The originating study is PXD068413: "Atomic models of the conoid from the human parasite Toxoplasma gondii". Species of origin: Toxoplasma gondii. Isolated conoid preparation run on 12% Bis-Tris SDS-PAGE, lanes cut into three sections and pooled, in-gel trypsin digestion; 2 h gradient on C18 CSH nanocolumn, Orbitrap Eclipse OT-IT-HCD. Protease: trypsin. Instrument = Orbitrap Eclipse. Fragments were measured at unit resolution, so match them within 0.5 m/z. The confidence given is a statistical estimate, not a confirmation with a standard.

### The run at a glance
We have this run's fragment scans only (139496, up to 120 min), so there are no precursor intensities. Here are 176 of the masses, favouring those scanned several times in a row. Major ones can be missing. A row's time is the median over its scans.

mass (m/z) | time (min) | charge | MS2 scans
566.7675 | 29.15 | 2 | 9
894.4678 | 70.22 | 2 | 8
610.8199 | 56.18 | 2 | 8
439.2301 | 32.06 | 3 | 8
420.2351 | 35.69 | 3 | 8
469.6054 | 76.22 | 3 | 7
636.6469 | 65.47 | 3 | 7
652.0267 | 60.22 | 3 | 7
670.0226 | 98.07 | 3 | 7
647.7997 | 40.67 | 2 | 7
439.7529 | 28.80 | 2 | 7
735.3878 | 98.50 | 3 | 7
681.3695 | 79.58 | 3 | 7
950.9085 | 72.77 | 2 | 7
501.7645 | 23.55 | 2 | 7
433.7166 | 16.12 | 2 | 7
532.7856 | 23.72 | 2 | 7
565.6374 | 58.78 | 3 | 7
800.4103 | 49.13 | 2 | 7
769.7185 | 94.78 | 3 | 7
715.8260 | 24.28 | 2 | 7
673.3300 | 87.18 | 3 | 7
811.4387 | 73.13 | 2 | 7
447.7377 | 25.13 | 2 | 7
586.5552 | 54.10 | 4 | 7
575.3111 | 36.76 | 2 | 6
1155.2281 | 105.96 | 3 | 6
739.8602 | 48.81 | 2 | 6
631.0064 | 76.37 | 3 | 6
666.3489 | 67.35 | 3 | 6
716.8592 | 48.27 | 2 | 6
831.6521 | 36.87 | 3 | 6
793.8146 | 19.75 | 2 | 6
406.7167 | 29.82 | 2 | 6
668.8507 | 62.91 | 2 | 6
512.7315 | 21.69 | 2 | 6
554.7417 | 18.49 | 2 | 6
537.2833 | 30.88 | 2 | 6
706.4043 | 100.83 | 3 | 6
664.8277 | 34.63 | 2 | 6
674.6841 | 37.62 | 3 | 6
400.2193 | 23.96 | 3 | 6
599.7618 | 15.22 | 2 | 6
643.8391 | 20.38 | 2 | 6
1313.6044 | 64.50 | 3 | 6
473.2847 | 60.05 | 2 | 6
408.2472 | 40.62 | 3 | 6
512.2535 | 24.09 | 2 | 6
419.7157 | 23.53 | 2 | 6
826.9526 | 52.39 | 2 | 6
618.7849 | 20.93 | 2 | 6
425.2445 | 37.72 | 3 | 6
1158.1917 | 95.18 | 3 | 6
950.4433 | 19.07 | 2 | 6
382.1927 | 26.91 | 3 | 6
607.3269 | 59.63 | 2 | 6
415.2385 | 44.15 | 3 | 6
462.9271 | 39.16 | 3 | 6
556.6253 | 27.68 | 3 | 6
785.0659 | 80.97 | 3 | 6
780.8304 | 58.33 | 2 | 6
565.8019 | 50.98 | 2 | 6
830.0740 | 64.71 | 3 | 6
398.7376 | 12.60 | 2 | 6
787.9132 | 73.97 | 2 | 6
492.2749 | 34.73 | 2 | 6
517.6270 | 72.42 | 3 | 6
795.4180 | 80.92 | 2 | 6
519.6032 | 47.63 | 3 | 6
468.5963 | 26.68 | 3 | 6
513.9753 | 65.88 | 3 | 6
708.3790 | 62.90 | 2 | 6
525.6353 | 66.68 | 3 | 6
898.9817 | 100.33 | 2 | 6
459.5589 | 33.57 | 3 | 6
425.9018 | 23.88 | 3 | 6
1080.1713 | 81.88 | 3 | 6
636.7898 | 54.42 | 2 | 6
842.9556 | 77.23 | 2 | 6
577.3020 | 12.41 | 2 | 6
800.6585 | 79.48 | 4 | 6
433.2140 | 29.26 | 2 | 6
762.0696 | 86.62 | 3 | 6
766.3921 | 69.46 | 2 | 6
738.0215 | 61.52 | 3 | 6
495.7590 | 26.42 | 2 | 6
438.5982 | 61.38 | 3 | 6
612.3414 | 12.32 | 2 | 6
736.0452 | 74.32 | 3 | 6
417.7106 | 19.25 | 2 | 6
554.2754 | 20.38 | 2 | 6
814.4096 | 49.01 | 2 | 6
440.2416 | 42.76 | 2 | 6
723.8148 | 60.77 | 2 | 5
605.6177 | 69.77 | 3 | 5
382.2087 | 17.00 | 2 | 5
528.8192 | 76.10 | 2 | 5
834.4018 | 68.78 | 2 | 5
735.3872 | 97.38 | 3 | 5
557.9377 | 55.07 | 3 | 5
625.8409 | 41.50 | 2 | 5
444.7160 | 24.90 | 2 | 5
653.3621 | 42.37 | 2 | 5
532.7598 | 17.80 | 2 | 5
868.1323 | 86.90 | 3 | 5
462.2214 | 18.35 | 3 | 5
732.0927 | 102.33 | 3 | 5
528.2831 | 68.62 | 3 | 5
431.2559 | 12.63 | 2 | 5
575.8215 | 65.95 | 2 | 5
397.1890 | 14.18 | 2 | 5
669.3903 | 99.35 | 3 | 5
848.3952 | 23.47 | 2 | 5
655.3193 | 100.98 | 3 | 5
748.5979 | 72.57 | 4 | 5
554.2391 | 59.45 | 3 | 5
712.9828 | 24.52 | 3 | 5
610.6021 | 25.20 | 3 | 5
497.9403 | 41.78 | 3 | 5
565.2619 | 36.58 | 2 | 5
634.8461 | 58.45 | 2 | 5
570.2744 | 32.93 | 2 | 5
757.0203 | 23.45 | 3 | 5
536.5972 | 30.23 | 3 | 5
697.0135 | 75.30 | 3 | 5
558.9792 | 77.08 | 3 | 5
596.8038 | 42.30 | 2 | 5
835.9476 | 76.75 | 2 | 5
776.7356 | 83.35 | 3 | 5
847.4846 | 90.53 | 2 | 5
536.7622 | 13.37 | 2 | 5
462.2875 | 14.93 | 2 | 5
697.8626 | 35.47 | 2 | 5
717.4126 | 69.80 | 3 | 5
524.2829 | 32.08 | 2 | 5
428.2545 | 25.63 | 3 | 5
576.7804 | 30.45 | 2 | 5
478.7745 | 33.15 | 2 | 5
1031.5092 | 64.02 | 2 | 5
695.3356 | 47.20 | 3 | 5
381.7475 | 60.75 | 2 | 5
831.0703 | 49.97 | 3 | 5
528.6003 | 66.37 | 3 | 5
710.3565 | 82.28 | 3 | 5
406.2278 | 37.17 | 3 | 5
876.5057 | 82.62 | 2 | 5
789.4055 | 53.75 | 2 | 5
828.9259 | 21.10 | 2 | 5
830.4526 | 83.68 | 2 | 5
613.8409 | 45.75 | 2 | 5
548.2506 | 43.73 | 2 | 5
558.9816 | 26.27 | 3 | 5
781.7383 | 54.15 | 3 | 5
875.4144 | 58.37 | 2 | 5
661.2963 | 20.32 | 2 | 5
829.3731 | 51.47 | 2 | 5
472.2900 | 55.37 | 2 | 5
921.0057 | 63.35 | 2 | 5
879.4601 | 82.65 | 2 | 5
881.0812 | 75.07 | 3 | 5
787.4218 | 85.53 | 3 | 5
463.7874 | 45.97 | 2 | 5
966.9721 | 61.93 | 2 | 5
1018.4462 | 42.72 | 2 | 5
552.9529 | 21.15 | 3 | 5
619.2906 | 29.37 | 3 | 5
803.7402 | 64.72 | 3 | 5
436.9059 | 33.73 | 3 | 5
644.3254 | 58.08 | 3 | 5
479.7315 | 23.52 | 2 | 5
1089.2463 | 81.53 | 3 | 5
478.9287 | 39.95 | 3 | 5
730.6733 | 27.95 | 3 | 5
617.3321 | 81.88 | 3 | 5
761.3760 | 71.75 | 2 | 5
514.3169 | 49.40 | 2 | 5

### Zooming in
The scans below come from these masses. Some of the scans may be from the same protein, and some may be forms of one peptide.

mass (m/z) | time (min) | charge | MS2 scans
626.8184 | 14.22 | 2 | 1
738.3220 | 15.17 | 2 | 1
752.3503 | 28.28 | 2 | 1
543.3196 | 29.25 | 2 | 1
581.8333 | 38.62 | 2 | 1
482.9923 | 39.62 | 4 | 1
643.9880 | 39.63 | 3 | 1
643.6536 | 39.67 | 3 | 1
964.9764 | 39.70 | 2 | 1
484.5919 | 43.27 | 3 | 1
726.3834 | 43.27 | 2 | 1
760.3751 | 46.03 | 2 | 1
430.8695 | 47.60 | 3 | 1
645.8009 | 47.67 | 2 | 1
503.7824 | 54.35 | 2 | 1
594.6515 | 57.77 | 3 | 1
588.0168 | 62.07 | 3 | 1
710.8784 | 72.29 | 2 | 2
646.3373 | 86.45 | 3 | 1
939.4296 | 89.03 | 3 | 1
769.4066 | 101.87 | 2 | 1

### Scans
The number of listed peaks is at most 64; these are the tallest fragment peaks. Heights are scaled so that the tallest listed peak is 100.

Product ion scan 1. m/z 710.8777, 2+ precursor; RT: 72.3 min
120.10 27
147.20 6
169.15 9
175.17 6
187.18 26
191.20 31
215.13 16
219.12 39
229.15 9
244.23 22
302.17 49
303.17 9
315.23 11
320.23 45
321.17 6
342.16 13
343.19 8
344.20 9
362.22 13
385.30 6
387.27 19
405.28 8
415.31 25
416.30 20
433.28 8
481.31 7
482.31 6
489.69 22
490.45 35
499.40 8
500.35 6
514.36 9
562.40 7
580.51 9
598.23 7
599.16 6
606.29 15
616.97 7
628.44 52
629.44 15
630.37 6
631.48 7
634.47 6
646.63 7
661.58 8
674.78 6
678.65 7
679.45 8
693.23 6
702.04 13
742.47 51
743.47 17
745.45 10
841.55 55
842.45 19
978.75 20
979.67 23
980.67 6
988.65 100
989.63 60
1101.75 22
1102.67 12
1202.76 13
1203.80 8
Annotated peaks: 988.65 y9 | 989.63 y9+i | 841.55 y8 | 628.44 y6 | 742.47 y7 | 302.17 b3-H2O | 320.23 b3 | 219.12 b2 | 191.20 a2 | 120.10 Imm-F | 415.31 b4-H2O | 1101.75 y10 | 244.23 y2 | 416.30 y4 | 842.45 y8+i | 743.47 y7+i | 629.44 y6+i | 702.04 precursor-H2O^2 | 1202.76 y11 | 1102.67 y10+i | 315.23 y3 | 514.36 y5-NH3 | 580.51 b5 | 433.28 b4 | 405.28 a4 | 1203.80 y11+i | 679.45 b6 | 661.58 b6-H2O | 562.40 b5-H2O | 147.20 y1
Top candidate: AFTIFVNPDTAPK, 0.99
From: Transmembrane protein (TGME49_248860, A0A125YJG6)

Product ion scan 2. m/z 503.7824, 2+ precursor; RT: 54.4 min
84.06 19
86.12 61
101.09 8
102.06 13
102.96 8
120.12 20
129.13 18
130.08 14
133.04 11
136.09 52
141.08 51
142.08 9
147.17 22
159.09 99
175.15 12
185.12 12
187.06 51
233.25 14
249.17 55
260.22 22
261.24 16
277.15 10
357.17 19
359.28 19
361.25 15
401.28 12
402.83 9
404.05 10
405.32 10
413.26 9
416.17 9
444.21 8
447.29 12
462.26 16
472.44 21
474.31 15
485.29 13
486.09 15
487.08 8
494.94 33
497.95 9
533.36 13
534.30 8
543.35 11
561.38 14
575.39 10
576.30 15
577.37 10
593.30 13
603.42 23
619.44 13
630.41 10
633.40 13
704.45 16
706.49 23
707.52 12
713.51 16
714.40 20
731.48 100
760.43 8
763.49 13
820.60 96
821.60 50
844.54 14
Annotated peaks: 159.09 a2 | 820.60 y8 | 86.12 Imm-L/I | 187.06 b2 | 821.60 y8+i | 494.94 precursor-H2O^2 | 706.49 y6 | 147.17 y1 | 260.22 y2 | 472.44 y4 | 120.12 Imm-F | 359.28 y3 | 129.13 y1-H2O | 619.44 y5 | 763.49 y7 | 707.52 y6+i | 630.41 b7-H2O
Top candidate: GEGGSFLVLK, 0.99
From: Transmembrane protein (TGME49_248860, A0A125YJG6)

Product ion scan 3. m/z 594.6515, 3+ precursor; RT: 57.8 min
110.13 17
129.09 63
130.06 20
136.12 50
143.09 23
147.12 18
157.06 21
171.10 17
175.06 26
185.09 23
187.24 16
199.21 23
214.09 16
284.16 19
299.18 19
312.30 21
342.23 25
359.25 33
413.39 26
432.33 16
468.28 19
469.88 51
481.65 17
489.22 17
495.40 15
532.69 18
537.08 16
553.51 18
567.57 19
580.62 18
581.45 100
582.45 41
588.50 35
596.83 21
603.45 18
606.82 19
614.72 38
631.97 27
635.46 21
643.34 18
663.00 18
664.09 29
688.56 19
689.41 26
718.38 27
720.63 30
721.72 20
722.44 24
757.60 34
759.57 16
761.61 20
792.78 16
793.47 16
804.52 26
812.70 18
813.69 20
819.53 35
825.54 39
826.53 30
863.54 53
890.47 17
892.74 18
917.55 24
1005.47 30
Annotated peaks: 581.45 b5 | 129.09 a1 | 582.45 b5+i | 819.53 y7 | 359.25 y3 | 1005.47 y9 | 718.38 y6 | 804.52 b15^2 or y15-H2O^2 | 175.06 y1 | 342.23 y3-NH3 | 813.69 y15^2 | 468.28 b4 | 892.74 b8 | 603.45 y5 | 890.47 y8 | 759.57 b7-H2O
Top candidate: RLVVLPVDATDEDPSR, 0.99
From: RAP domain-containing protein (TGME49_267775, S8F225)

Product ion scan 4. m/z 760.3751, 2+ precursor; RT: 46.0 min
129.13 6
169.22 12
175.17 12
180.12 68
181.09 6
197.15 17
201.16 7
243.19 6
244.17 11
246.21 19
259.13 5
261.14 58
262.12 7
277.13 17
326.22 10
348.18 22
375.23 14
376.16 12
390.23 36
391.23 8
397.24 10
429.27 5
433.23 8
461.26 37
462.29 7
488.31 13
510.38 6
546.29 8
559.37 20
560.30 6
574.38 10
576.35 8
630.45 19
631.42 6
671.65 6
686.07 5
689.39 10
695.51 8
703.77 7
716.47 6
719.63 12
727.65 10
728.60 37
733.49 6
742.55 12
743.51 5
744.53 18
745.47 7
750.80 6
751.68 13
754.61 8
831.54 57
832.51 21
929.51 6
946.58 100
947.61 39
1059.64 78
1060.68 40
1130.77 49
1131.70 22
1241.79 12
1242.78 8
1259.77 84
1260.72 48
Annotated peaks: 946.58 y9 | 1259.77 y12 | 1059.64 y10 | 261.14 b2 | 831.54 y8 | 1130.77 y11 | 1260.72 y12+i | 1060.68 y10+i | 947.61 y9+i | 461.26 b4 | 390.23 b3 | 1131.70 y11+i | 832.51 y8+i | 559.37 y5 | 246.21 y2 | 630.45 y6 | 744.53 y7 | 375.23 y3 | 488.31 y4 | 751.68 precursor-H2O^2 | 175.17 y1 | 244.17 b2-NH3 | 574.38 b5 | 689.39 b6 | 391.23 b3+i | 546.29 a5 | 433.23 a4 | 462.29 b4+i | 745.47 y7+i | 703.77 y13^2 | 929.51 y9-NH3 | 243.19 b2-H2O | 560.30 y5+i | 631.42 y6+i
Top candidate: LM(ox)EALDSNAALEAR, 0.99
From: Transmembrane protein (TGME49_248860, A0A125YJG6)

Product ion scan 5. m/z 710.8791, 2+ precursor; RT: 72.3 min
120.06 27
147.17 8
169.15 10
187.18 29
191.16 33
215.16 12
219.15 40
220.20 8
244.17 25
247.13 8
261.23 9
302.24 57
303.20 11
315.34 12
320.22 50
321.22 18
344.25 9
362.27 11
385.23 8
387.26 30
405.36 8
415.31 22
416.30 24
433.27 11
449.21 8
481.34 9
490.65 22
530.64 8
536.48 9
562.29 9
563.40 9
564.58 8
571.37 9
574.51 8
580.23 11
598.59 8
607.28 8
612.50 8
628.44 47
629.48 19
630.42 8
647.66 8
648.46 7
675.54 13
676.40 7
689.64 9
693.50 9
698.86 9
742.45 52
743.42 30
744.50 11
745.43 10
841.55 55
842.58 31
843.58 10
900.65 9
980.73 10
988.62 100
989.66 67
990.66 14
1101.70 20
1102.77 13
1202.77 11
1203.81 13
The same precursor as scan 1 and at about the same time. Recurring here: scan 1's y3, y4, y6, y7, y8, y9, y10 and y11.
Annotated peaks: 988.62 y9 | 989.66 y9+i | 302.24 b3-H2O | 841.55 y8 | 742.45 y7 | 320.22 b3 | 628.44 y6 | 219.15 b2 | 191.16 a2 | 842.58 y8+i | 743.42 y7+i | 120.06 Imm-F | 244.17 y2 | 416.30 y4 | 415.31 b4-H2O | 1101.70 y10 | 629.48 y6+i | 1102.77 y10+i | 675.54 y12^2 | 315.34 y3 | 1202.77 y11 | 433.27 b4 | 562.29 b5-H2O | 147.17 y1 | 405.36 a4
Top candidate: AFTIFVNPDTAPK, 0.99
From: Transmembrane protein (TGME49_248860, A0A125YJG6)

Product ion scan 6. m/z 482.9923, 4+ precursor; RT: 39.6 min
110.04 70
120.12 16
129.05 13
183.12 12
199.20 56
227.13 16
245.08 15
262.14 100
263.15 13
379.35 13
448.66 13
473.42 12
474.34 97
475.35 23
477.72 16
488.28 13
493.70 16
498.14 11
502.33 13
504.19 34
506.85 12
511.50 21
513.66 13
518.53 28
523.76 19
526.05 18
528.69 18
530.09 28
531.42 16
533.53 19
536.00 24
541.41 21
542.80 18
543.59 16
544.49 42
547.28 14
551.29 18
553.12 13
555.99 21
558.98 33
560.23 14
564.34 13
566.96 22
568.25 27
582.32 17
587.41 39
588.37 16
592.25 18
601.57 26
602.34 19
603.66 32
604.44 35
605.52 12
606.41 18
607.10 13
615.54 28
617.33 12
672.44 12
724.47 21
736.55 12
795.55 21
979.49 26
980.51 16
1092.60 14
Annotated peaks: 262.14 y2 | 474.34 y4 | 110.04 Imm-H | 199.20 a2 | 587.41 y5 | 558.98 b10-H2O^2 | 603.66 b11^2 or y11^2 | 518.53 b9^2 or b14^3 | 475.35 y4+i | 724.47 y6 | 795.55 y7 | 588.37 y5+i | 1092.60 y10-NH3 | 448.66 y12^3 or b12^3
Top candidate: LLDEDHPSQVAHLPDSR, 0.99
From: B-box zinc finger domain-containing protein (TGRH88_003240, A0A7J6KDK9)

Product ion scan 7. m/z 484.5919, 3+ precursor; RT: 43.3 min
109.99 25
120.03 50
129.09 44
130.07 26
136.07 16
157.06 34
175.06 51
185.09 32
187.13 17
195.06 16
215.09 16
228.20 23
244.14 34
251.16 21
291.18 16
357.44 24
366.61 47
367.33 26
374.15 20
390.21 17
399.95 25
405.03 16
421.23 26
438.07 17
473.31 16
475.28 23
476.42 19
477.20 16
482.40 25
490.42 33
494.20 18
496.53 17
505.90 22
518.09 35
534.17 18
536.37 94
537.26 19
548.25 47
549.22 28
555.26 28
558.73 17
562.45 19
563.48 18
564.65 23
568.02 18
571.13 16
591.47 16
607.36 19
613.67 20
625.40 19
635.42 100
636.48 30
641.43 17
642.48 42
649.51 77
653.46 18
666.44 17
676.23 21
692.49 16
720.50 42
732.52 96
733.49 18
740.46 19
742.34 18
Annotated peaks: 635.42 y7 | 732.52 y8 | 536.37 b5 | 649.51 b6 | 175.06 y1 | 548.25 y6 | 366.61 y8^2 | 720.50 b7 | 636.48 y7+i | 421.23 b4 | 537.26 b5+i | 733.49 y8+i | 390.21 y4 | 195.06 b2
Top candidate: HGLIDLAPSGTGASR, 0.99
From: RAP domain-containing protein (TGME49_267775, S8F225)

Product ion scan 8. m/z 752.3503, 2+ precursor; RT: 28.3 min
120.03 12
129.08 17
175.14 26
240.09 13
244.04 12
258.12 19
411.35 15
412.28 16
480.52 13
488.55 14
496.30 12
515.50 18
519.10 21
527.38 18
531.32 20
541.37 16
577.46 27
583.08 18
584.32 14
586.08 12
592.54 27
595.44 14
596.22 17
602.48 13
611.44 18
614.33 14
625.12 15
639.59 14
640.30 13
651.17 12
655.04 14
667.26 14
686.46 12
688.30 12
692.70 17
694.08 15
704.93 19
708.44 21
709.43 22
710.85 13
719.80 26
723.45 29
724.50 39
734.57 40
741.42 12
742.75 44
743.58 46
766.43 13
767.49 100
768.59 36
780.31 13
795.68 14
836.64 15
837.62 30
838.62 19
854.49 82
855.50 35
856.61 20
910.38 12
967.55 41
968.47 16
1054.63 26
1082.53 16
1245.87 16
Annotated peaks: 767.49 y7 | 854.49 y8 | 743.58 precursor-H2O^2 | 967.55 y9 | 768.59 y7+i | 855.50 y8+i | 175.14 y1 | 1054.63 y10 | 709.43 a8 | 258.12 b3-H2O | 968.47 y9+i | 120.03 Imm-F | 496.30 y4
Top candidate: TSSSSSLSPSSSFSR, 0.99
From: Transmembrane protein (TGME49_248860, A0A125YJG6)

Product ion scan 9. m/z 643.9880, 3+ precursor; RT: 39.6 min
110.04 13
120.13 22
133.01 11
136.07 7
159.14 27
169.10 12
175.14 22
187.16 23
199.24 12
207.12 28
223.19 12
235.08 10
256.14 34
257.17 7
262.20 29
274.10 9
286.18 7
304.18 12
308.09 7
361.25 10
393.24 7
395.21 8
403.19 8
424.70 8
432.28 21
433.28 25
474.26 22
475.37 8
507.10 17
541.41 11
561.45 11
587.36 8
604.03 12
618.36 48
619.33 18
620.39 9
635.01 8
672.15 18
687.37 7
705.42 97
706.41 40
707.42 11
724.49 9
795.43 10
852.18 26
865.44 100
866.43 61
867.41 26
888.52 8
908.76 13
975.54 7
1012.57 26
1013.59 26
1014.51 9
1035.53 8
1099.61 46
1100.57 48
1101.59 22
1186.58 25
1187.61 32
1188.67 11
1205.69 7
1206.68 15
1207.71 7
Annotated peaks: 705.42 b6-H2O | 706.41 b6-H2O+i | 1187.61 b11-H2O | 262.20 y2 | 852.18 y15^2 | 175.14 y1 | 474.26 y4 | 672.15 b12^2 | 1206.68 y11 | 110.04 Imm-H | 908.76 y16^2 | 199.24 a2 | 604.03 y11^2 | 1188.67 b11-H2O+i | 795.43 y7 | 724.49 y6 | 1035.53 b9 | 403.19 y11^3 | 587.36 y5 | 475.37 y4+i | 1207.71 y11+i | 1205.69 b11
Top candidate: LLDEDHPSQVAHLPDSR isolated at M+1, 0.99
From: B-box zinc finger domain-containing protein (TGRH88_003240, A0A7J6KDK9)

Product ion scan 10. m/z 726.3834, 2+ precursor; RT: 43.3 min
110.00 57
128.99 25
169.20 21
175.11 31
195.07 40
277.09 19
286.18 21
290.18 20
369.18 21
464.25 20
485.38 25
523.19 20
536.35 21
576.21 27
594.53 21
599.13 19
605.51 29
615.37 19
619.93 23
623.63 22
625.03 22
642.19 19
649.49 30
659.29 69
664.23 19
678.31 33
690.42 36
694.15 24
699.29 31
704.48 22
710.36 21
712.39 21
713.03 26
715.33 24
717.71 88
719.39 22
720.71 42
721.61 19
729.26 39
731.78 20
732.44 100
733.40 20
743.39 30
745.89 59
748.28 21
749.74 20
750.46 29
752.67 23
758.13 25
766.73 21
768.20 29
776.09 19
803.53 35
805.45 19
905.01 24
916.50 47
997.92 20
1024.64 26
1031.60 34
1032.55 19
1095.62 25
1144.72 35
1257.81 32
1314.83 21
Same neutral mass as scan 7, in a different charge state and at about the same time. Recurring here: that scan's b2, b5, b6, y1 and y8.
Annotated peaks: 732.44 y8 | 717.71 precursor-H2O^2 | 916.50 y10 | 195.07 b2 | 803.53 y9 | 1144.72 y12 | 1031.60 y11 | 1257.81 y13 | 175.11 y1 | 649.49 b6 | 1314.83 y14 | 536.35 b5 | 290.18 b3-H2O | 733.40 y8+i | 1032.55 y11+i
Top candidate: HGLIDLAPSGTGASR, 0.99
From: RAP domain-containing protein (TGME49_267775, S8F225)

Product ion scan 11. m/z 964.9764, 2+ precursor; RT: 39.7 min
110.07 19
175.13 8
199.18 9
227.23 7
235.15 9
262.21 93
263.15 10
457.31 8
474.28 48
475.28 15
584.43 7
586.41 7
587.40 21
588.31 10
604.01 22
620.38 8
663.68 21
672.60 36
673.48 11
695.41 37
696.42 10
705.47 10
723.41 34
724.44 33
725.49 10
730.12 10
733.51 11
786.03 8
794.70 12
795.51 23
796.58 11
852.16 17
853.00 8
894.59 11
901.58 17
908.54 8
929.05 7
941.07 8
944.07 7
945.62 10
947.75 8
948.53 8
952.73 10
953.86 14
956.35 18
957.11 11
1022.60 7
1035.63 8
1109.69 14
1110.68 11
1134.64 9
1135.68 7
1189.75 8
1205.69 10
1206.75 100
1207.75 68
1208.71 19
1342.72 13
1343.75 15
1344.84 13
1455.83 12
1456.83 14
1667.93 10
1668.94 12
Same neutral mass as scan 6, at another charge and at about the same time. Shared peaks include that scan's y2, y4, y5 and y7.
Annotated peaks: 1206.75 y11 | 262.21 y2 | 1207.75 y11+i | 474.28 y4 | 695.41 a6 | 672.60 y12^2 | 723.41 b6 | 795.51 y7 | 604.01 y11^2 | 587.40 y5 | 110.07 Imm-H | 956.35 precursor-H2O^2 | 852.16 y15^2 | 1343.75 y12 | 475.28 y4+i | 1456.83 b13+i | 1109.69 y10 | 1342.72 b12 | 1344.84 y12+i | 1455.83 b13 | 1668.94 b15+i | 794.70 y14^2 | 894.59 y8 | 796.58 y7+i | 1110.68 y10+i | 588.31 y5+i | 705.47 b6-H2O | 730.12 y13^2 | 1667.93 b15 | 1205.69 b11 | 1134.64 b10 | 199.18 a2 | 457.31 y4-NH3 | 1189.75 y11-NH3 | 175.13 y1 | 908.54 y16^2 | 1035.63 b9 | 227.23 b2 | 1022.60 y9 | 586.41 b5 | 1135.68 b10+i
Top candidate: LLDEDHPSQVAHLPDSR, 0.99
From: B-box zinc finger domain-containing protein (TGRH88_003240, A0A7J6KDK9)

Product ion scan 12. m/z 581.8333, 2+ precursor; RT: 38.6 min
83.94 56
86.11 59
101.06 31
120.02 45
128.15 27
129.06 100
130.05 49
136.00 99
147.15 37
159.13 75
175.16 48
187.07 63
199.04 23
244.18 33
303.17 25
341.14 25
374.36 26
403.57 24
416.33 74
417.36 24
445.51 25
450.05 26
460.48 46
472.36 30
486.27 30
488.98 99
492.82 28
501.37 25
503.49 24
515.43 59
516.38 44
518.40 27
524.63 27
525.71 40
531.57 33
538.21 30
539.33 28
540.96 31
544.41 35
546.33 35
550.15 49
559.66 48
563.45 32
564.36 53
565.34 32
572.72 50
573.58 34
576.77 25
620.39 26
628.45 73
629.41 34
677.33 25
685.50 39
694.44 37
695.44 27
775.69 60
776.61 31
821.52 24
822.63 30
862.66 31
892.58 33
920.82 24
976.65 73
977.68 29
Against scan 2, this peptide measures about 156.10 Da heavier. Shared peaks include scan 2's b2. Shifted by that mass: that scan's y1 to 303.17 (y2 here), y2 to 416.33 (y3 here), y3 to 515.43 (y4 here), y4 to 628.45 (y5 here), y5 to 775.69 (y6 here).
Annotated peaks: 488.98 y9^2 | 159.13 a2 | 416.33 y3 | 628.45 y5 | 976.65 y9 | 187.07 b2 | 775.69 y6 | 515.43 y4 | 86.11 Imm-L/I | 572.72 precursor-H2O^2 | 175.16 y1 | 460.48 y8^2 | 120.02 Imm-F | 629.41 y5+i | 244.18 b3 | 862.66 y7 | 776.61 y6+i | 977.68 y9+i | 303.17 y2 | 417.36 y3+i
Top candidate: GEGGSFLVLKR, 0.99
From: Transmembrane protein (TGME49_248860, A0A125YJG6)

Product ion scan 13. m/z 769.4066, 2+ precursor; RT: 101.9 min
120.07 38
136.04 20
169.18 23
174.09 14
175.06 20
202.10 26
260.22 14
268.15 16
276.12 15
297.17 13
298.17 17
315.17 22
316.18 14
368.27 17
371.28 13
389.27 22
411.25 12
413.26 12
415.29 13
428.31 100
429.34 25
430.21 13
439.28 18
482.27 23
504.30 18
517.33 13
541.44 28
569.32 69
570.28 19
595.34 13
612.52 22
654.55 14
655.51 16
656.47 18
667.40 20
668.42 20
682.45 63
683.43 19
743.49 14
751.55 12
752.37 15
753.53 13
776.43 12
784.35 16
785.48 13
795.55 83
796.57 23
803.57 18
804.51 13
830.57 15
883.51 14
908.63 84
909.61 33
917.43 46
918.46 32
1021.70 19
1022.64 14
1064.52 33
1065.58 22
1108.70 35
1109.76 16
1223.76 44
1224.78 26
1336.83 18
Annotated peaks: 908.63 y7 | 795.55 y6 | 569.32 y4 | 682.45 y5 | 1223.76 y10 | 120.07 Imm-F | 1108.70 y9 | 909.61 y7+i | 1224.78 y10+i | 202.10 b2 | 796.57 y6+i | 482.27 y3 | 612.52 y10^2 or b6-H2O | 315.17 b3 | 175.06 y1 | 570.28 y4+i | 1021.70 y8 | 683.43 y5+i | 1336.83 y11 | 298.17 b3-NH3 | 1109.76 y9+i | 174.09 a2 | 743.49 b7 | 1022.64 y8+i | 430.21 b4 | 517.33 b5 | 297.17 b3-H2O | 413.26 b4-NH3
Top candidate: NSLDSLLLLSFC(cam)R, 0.99
From: B-box zinc finger domain-containing protein (TGRH88_003240, A0A7J6KDK9)

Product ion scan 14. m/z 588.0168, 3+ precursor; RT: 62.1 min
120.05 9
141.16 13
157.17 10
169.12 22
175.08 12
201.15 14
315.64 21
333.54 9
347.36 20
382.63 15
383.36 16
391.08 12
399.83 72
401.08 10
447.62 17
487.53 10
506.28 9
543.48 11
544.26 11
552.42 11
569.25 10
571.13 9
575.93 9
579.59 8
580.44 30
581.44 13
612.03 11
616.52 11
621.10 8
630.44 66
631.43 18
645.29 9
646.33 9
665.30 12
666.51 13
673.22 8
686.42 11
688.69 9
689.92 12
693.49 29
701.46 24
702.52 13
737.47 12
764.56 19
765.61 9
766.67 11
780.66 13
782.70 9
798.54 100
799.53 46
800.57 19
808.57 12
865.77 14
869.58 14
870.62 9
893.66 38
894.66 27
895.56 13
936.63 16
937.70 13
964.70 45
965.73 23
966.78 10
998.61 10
Annotated peaks: 798.54 y8 | 399.83 y8^2 | 630.44 y6 | 799.53 y8+i | 964.70 b9 | 893.66 b8 | 580.44 b5 | 693.49 b6 | 894.66 b8+i | 701.46 y7 | 965.73 b9+i | 347.36 b6^2 | 764.56 b7 | 631.43 y6+i | 447.62 b8^2 | 869.58 y9 | 581.44 b5+i | 702.52 y7+i | 175.08 y1 | 543.48 y5 | 552.42 a5 | 998.61 y10 | 157.17 y1-H2O | 870.62 y9+i | 765.61 b7+i
Top candidate: VRPQVLAEAPASAALLR, 0.99
From: RAP domain-containing protein (TGME49_267775, S8F225)

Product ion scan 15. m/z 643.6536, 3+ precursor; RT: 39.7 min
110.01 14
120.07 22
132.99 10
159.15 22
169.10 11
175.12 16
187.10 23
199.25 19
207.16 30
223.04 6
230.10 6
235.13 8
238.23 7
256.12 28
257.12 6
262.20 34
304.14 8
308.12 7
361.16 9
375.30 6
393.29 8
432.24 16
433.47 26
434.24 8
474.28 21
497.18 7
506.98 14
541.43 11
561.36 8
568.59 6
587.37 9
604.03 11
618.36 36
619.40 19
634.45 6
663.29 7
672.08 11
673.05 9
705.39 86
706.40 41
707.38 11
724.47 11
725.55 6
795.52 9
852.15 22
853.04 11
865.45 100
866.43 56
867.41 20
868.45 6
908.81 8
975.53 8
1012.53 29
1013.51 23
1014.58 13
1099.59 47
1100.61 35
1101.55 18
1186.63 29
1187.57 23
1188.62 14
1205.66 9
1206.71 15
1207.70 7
The same neutral mass as scan 11, in a different charge state and at about the same time. The peaks in common include that scan's y2, y4, y5, y7, y11, y11^2, y15^2 and y16^2.
Annotated peaks: 705.39 b6-H2O | 706.40 b6-H2O+i | 262.20 y2 | 852.15 y15^2 | 474.28 y4 | 199.25 a2 | 175.12 y1 | 1206.71 y11 | 110.01 Imm-H | 604.03 y11^2 | 724.47 y6 | 672.08 b12^2 | 587.37 y5 | 795.52 y7 | 1205.66 b11 | 908.81 y16^2 | 1207.70 y11+i | 568.59 y15^3 | 725.55 y6+i
Top candidate: LLDEDHPSQVAHLPDSR, 0.99
From: B-box zinc finger domain-containing protein (TGRH88_003240, A0A7J6KDK9)

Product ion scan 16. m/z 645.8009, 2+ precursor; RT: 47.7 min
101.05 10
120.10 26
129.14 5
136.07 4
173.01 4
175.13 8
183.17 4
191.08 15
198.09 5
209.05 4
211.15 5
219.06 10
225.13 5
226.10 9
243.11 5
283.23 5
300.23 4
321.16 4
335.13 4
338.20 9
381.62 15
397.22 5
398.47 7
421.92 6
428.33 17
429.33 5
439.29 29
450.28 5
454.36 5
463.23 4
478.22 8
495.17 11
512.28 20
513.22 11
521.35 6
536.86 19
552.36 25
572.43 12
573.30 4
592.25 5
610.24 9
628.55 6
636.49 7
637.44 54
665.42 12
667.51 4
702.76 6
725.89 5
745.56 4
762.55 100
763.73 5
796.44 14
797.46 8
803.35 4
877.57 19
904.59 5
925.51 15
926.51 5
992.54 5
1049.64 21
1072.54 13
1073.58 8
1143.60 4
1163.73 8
Annotated peaks: 536.86 y8^2 | 191.08 a2 | 925.51 y7 | 796.44 y6 | 1072.54 y8 | 572.43 y9^2 | 495.17 b4 | 219.06 b2 | 338.20 a3 | 478.22 b4-NH3 | 1073.58 y8+i | 797.46 y6+i | 636.49 y5 | 521.35 y4 | 129.14 y1-H2O | 926.51 y7+i | 450.28 y3 | 1143.60 y9 | 463.23 y7^2
Top candidate: FAFEC(cam)DAFRK, 0.99
From: B-box zinc finger domain-containing protein (TGRH88_003240, A0A7J6KDK9)

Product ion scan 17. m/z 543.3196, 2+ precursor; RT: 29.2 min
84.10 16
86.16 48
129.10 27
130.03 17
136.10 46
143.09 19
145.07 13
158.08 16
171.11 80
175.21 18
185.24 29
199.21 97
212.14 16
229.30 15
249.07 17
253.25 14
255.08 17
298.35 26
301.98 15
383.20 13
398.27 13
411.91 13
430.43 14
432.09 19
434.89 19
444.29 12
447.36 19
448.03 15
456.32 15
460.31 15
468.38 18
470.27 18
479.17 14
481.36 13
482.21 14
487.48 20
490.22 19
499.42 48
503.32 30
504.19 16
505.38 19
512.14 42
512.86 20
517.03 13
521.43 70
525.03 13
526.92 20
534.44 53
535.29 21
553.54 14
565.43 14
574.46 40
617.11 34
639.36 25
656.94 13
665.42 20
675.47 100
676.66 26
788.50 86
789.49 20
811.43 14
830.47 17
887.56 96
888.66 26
Annotated peaks: 675.47 y6 | 199.21 b2 | 887.56 y8 | 788.50 y7 | 171.11 a2 | 534.44 precursor-H2O^2 | 86.16 Imm-L/I | 574.46 y5 | 503.32 y4 | 888.66 y8+i | 676.66 y6+i | 298.35 b3 | 789.49 y7+i | 175.21 y1 | 565.43 b6-H2O | 444.29 y8^2
Top candidate: VVVLTAEQAR, 0.99
From: C2 domain-containing protein (TGME49_249870, A0A125YU56)

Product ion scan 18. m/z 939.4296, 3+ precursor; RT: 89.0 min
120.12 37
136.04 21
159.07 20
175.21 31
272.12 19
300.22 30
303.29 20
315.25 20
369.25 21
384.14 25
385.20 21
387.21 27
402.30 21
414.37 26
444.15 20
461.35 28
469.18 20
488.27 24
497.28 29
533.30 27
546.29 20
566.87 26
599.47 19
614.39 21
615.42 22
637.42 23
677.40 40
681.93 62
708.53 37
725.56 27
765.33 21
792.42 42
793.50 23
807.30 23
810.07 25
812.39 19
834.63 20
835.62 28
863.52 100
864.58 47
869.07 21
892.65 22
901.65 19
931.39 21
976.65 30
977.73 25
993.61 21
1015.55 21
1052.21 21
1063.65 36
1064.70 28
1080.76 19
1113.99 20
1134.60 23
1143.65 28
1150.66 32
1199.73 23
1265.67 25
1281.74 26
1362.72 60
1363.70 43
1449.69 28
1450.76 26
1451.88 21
Annotated peaks: 863.52 y9 | 681.93 y14^2 | 1362.72 y14 | 1363.70 y14+i | 792.42 y8 | 677.40 y7 | 120.12 Imm-F | 1063.65 y11 | 1150.66 y12 | 175.21 y1 or b2 | 976.65 y10 | 461.35 y5 | 1064.70 y11+i | 1449.69 y15 | 533.30 b6 | 725.56 y15^2 | 1450.76 y15+i | 1265.67 y13 | 793.50 y8+i | 402.30 b5-H2O | 303.29 y3 | 834.63 y17^2 | 1113.99 b23^2
Top candidate: SSSSALPFSVDAFASPDSSLADSESAGAR, 0.99
From: RAP domain-containing protein (TGME49_267775, S8F225)

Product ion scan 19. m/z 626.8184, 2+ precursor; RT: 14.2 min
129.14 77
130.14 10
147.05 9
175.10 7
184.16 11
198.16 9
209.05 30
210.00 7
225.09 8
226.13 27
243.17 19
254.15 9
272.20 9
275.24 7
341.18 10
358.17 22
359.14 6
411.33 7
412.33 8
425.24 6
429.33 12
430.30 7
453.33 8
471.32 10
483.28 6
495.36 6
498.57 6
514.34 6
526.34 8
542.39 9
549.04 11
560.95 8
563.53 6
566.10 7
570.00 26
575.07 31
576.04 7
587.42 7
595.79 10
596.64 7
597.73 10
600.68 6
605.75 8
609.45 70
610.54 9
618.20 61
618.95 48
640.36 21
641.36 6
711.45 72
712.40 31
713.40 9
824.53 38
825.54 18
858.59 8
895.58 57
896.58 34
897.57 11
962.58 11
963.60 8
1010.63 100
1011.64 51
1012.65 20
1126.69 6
Annotated peaks: 1010.63 y9 | 711.45 y6 | 618.20 precursor-H2O^2 | 895.58 y8 | 1011.64 y9+i | 824.53 y7 | 896.58 y8+i | 712.40 y6+i | 226.13 b2-NH3 | 570.00 y10^2 | 358.17 b3 | 640.36 y5 | 243.17 b2 | 825.54 y7+i | 429.33 b4 | 341.18 b3-NH3 | 542.39 b5 | 560.95 y10-H2O^2 | 526.34 y4 | 412.33 b4-NH3 | 225.09 b2-H2O | 175.10 y1 | 411.33 b4-H2O | 425.24 y3 | 641.36 y5+i | 514.34 a5 | 359.14 b3+i
Top candidate: NKDAIANTYSR, 0.99
From: Transmembrane protein (TGME49_248860, A0A125YJG6)

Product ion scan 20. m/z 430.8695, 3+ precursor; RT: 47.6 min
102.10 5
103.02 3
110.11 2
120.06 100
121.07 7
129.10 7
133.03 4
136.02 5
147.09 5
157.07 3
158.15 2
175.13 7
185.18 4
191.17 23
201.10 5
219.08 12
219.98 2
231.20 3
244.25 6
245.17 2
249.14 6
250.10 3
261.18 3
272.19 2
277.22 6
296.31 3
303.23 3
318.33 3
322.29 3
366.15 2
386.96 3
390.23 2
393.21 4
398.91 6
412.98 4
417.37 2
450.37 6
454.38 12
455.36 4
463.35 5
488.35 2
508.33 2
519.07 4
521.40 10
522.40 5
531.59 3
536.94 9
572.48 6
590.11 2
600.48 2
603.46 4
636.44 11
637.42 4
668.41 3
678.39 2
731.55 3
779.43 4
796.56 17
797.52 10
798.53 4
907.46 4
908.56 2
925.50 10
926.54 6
The same neutral mass as scan 16, at another charge and at about the same time. Shared peaks include scan 16's y3, y4, y5, y6, y7, y7^2, y8^2 and y9^2.
Annotated peaks: 120.06 Imm-F | 191.17 a2 | 796.56 y6 | 454.38 y7-H2O^2 | 219.08 b2 | 636.44 y5 | 797.52 y6+i | 925.50 y7 | 521.40 y4 | 536.94 y8^2 | 926.54 y7+i | 572.48 y9^2 | 398.91 y6^2 | 450.37 y3 | 463.35 y7^2 | 147.09 y1 | 637.42 y5+i | 303.23 y2
Top candidate: FAFEC(cam)DAFRK, 0.99
From: B-box zinc finger domain-containing protein (TGRH88_003240, A0A7J6KDK9)

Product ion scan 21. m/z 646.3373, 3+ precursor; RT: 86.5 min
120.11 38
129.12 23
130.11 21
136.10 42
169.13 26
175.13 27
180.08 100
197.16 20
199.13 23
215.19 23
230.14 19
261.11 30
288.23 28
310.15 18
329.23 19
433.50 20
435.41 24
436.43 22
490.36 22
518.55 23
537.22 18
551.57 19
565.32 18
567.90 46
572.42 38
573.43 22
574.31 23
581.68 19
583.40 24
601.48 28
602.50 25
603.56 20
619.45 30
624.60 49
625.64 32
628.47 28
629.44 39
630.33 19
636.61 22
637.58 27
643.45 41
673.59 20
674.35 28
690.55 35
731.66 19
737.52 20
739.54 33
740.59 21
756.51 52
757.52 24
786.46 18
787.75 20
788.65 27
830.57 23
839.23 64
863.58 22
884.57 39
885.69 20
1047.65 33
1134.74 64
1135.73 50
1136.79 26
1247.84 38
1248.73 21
Annotated peaks: 839.23 y14^2 | 1134.74 y9 | 756.51 y6 | 1135.73 y9+i | 624.60 y10^2 | 567.90 y9^2 | 136.10 Imm-Y | 643.45 y5 | 884.57 y7 | 120.11 Imm-F | 1247.84 y10 | 572.42 y4 | 1047.65 y8 | 739.54 y6-NH3 | 261.11 b2 | 674.35 y11^2 or b12-H2O^2 | 288.23 y2 | 175.13 y1 | 788.65 y13^2 | 757.52 y6+i | 435.41 y3 | 574.31 b5-NH3 | 518.55 b9-H2O^2 | 1248.73 y10+i | 885.69 y7+i | 786.46 b7-NH3
Top candidate: LM(ox)TDNVLSYQLAHFLR, 0.99
From: RAP domain-containing protein (TGME49_267775, S8F225)

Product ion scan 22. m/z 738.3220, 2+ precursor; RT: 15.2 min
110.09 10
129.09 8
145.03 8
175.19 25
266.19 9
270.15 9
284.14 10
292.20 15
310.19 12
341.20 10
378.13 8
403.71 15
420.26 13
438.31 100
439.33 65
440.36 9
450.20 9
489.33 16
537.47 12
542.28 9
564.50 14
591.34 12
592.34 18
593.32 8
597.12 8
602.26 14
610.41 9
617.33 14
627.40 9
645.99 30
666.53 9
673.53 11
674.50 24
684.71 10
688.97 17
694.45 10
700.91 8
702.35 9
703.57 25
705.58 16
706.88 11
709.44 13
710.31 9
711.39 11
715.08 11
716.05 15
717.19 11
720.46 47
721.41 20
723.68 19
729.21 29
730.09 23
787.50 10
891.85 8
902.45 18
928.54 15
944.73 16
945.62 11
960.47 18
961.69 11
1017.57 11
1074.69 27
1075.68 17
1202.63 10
Annotated peaks: 1074.69 y10 | 175.19 y1 | 902.45 y8 | 1075.68 y10+i | 489.33 y4 | 617.33 y5 | 1017.57 y9 | 787.50 y7 | 1202.63 y12 | 666.53 y13^2 | 145.03 b2
Top candidate: SGEGAGDDGLQGEQR, 0.99
From: RAP domain-containing protein (TGME49_267775, S8F225)

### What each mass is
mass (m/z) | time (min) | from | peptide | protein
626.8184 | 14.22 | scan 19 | NKDAIANTYSR | Transmembrane protein (A0A125YJG6)
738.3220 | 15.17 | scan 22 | SGEGAGDDGLQGEQR | RAP domain-containing protein (S8F225)
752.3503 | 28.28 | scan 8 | TSSSSSLSPSSSFSR | Transmembrane protein (A0A125YJG6)
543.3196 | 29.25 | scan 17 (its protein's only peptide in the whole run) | VVVLTAEQAR | C2 domain-containing protein (A0A125YU56) (rests on one peptide)
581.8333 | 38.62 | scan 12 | GEGGSFLVLKR | Transmembrane protein (A0A125YJG6)
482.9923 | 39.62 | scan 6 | LLDEDHPSQVAHLPDSR | B-box zinc finger domain-containing protein (A0A7J6KDK9)
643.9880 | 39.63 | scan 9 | LLDEDHPSQVAHLPDSR isolated at M+1 | B-box zinc finger domain-containing protein (A0A7J6KDK9)
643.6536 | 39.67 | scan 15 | LLDEDHPSQVAHLPDSR | B-box zinc finger domain-containing protein (A0A7J6KDK9)
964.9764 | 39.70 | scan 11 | LLDEDHPSQVAHLPDSR | B-box zinc finger domain-containing protein (A0A7J6KDK9)
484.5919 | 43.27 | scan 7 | HGLIDLAPSGTGASR | RAP domain-containing protein (S8F225)
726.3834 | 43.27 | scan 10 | HGLIDLAPSGTGASR | RAP domain-containing protein (S8F225)
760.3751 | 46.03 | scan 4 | LM(ox)EALDSNAALEAR | Transmembrane protein (A0A125YJG6)
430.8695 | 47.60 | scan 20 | FAFEC(cam)DAFRK | B-box zinc finger domain-containing protein (A0A7J6KDK9)
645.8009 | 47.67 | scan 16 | FAFEC(cam)DAFRK | B-box zinc finger domain-containing protein (A0A7J6KDK9)
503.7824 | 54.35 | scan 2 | GEGGSFLVLK | Transmembrane protein (A0A125YJG6)
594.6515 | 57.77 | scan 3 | RLVVLPVDATDEDPSR | RAP domain-containing protein (S8F225)
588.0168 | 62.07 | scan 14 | VRPQVLAEAPASAALLR | RAP domain-containing protein (S8F225)
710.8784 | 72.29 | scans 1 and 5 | AFTIFVNPDTAPK | Transmembrane protein (A0A125YJG6)
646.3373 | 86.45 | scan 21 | LM(ox)TDNVLSYQLAHFLR | RAP domain-containing protein (S8F225)
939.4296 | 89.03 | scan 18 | SSSSALPFSVDAFASPDSSLADSESAGAR | RAP domain-containing protein (S8F225)
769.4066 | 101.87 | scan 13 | NSLDSLLLLSFC(cam)R | B-box zinc finger domain-containing protein (A0A7J6KDK9)

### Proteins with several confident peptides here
- Scans 1, 2, 4, 5, 8, 12 and 19: 6 peptides of Transmembrane protein (TGME49_248860, A0A125YJG6). These scans cover residues 281-295, 337-360, 384-394 and 428-441 of its 464 residues.
- Scans 3, 7, 10, 14, 18, 21 and 22: 6 peptides of RAP domain-containing protein (TGME49_267775, S8F225). These scans cover residues 259-287, 317-333, 692-707, 731-746, 758-772 and 832-846 of its 846 residues.
- Scans 6, 9, 11, 13, 15, 16 and 20: 3 peptides of B-box zinc finger domain-containing protein (TGRH88_003240, A0A7J6KDK9). These scans cover residues 550-559, 580-592 and 601-617 of its 751 residues.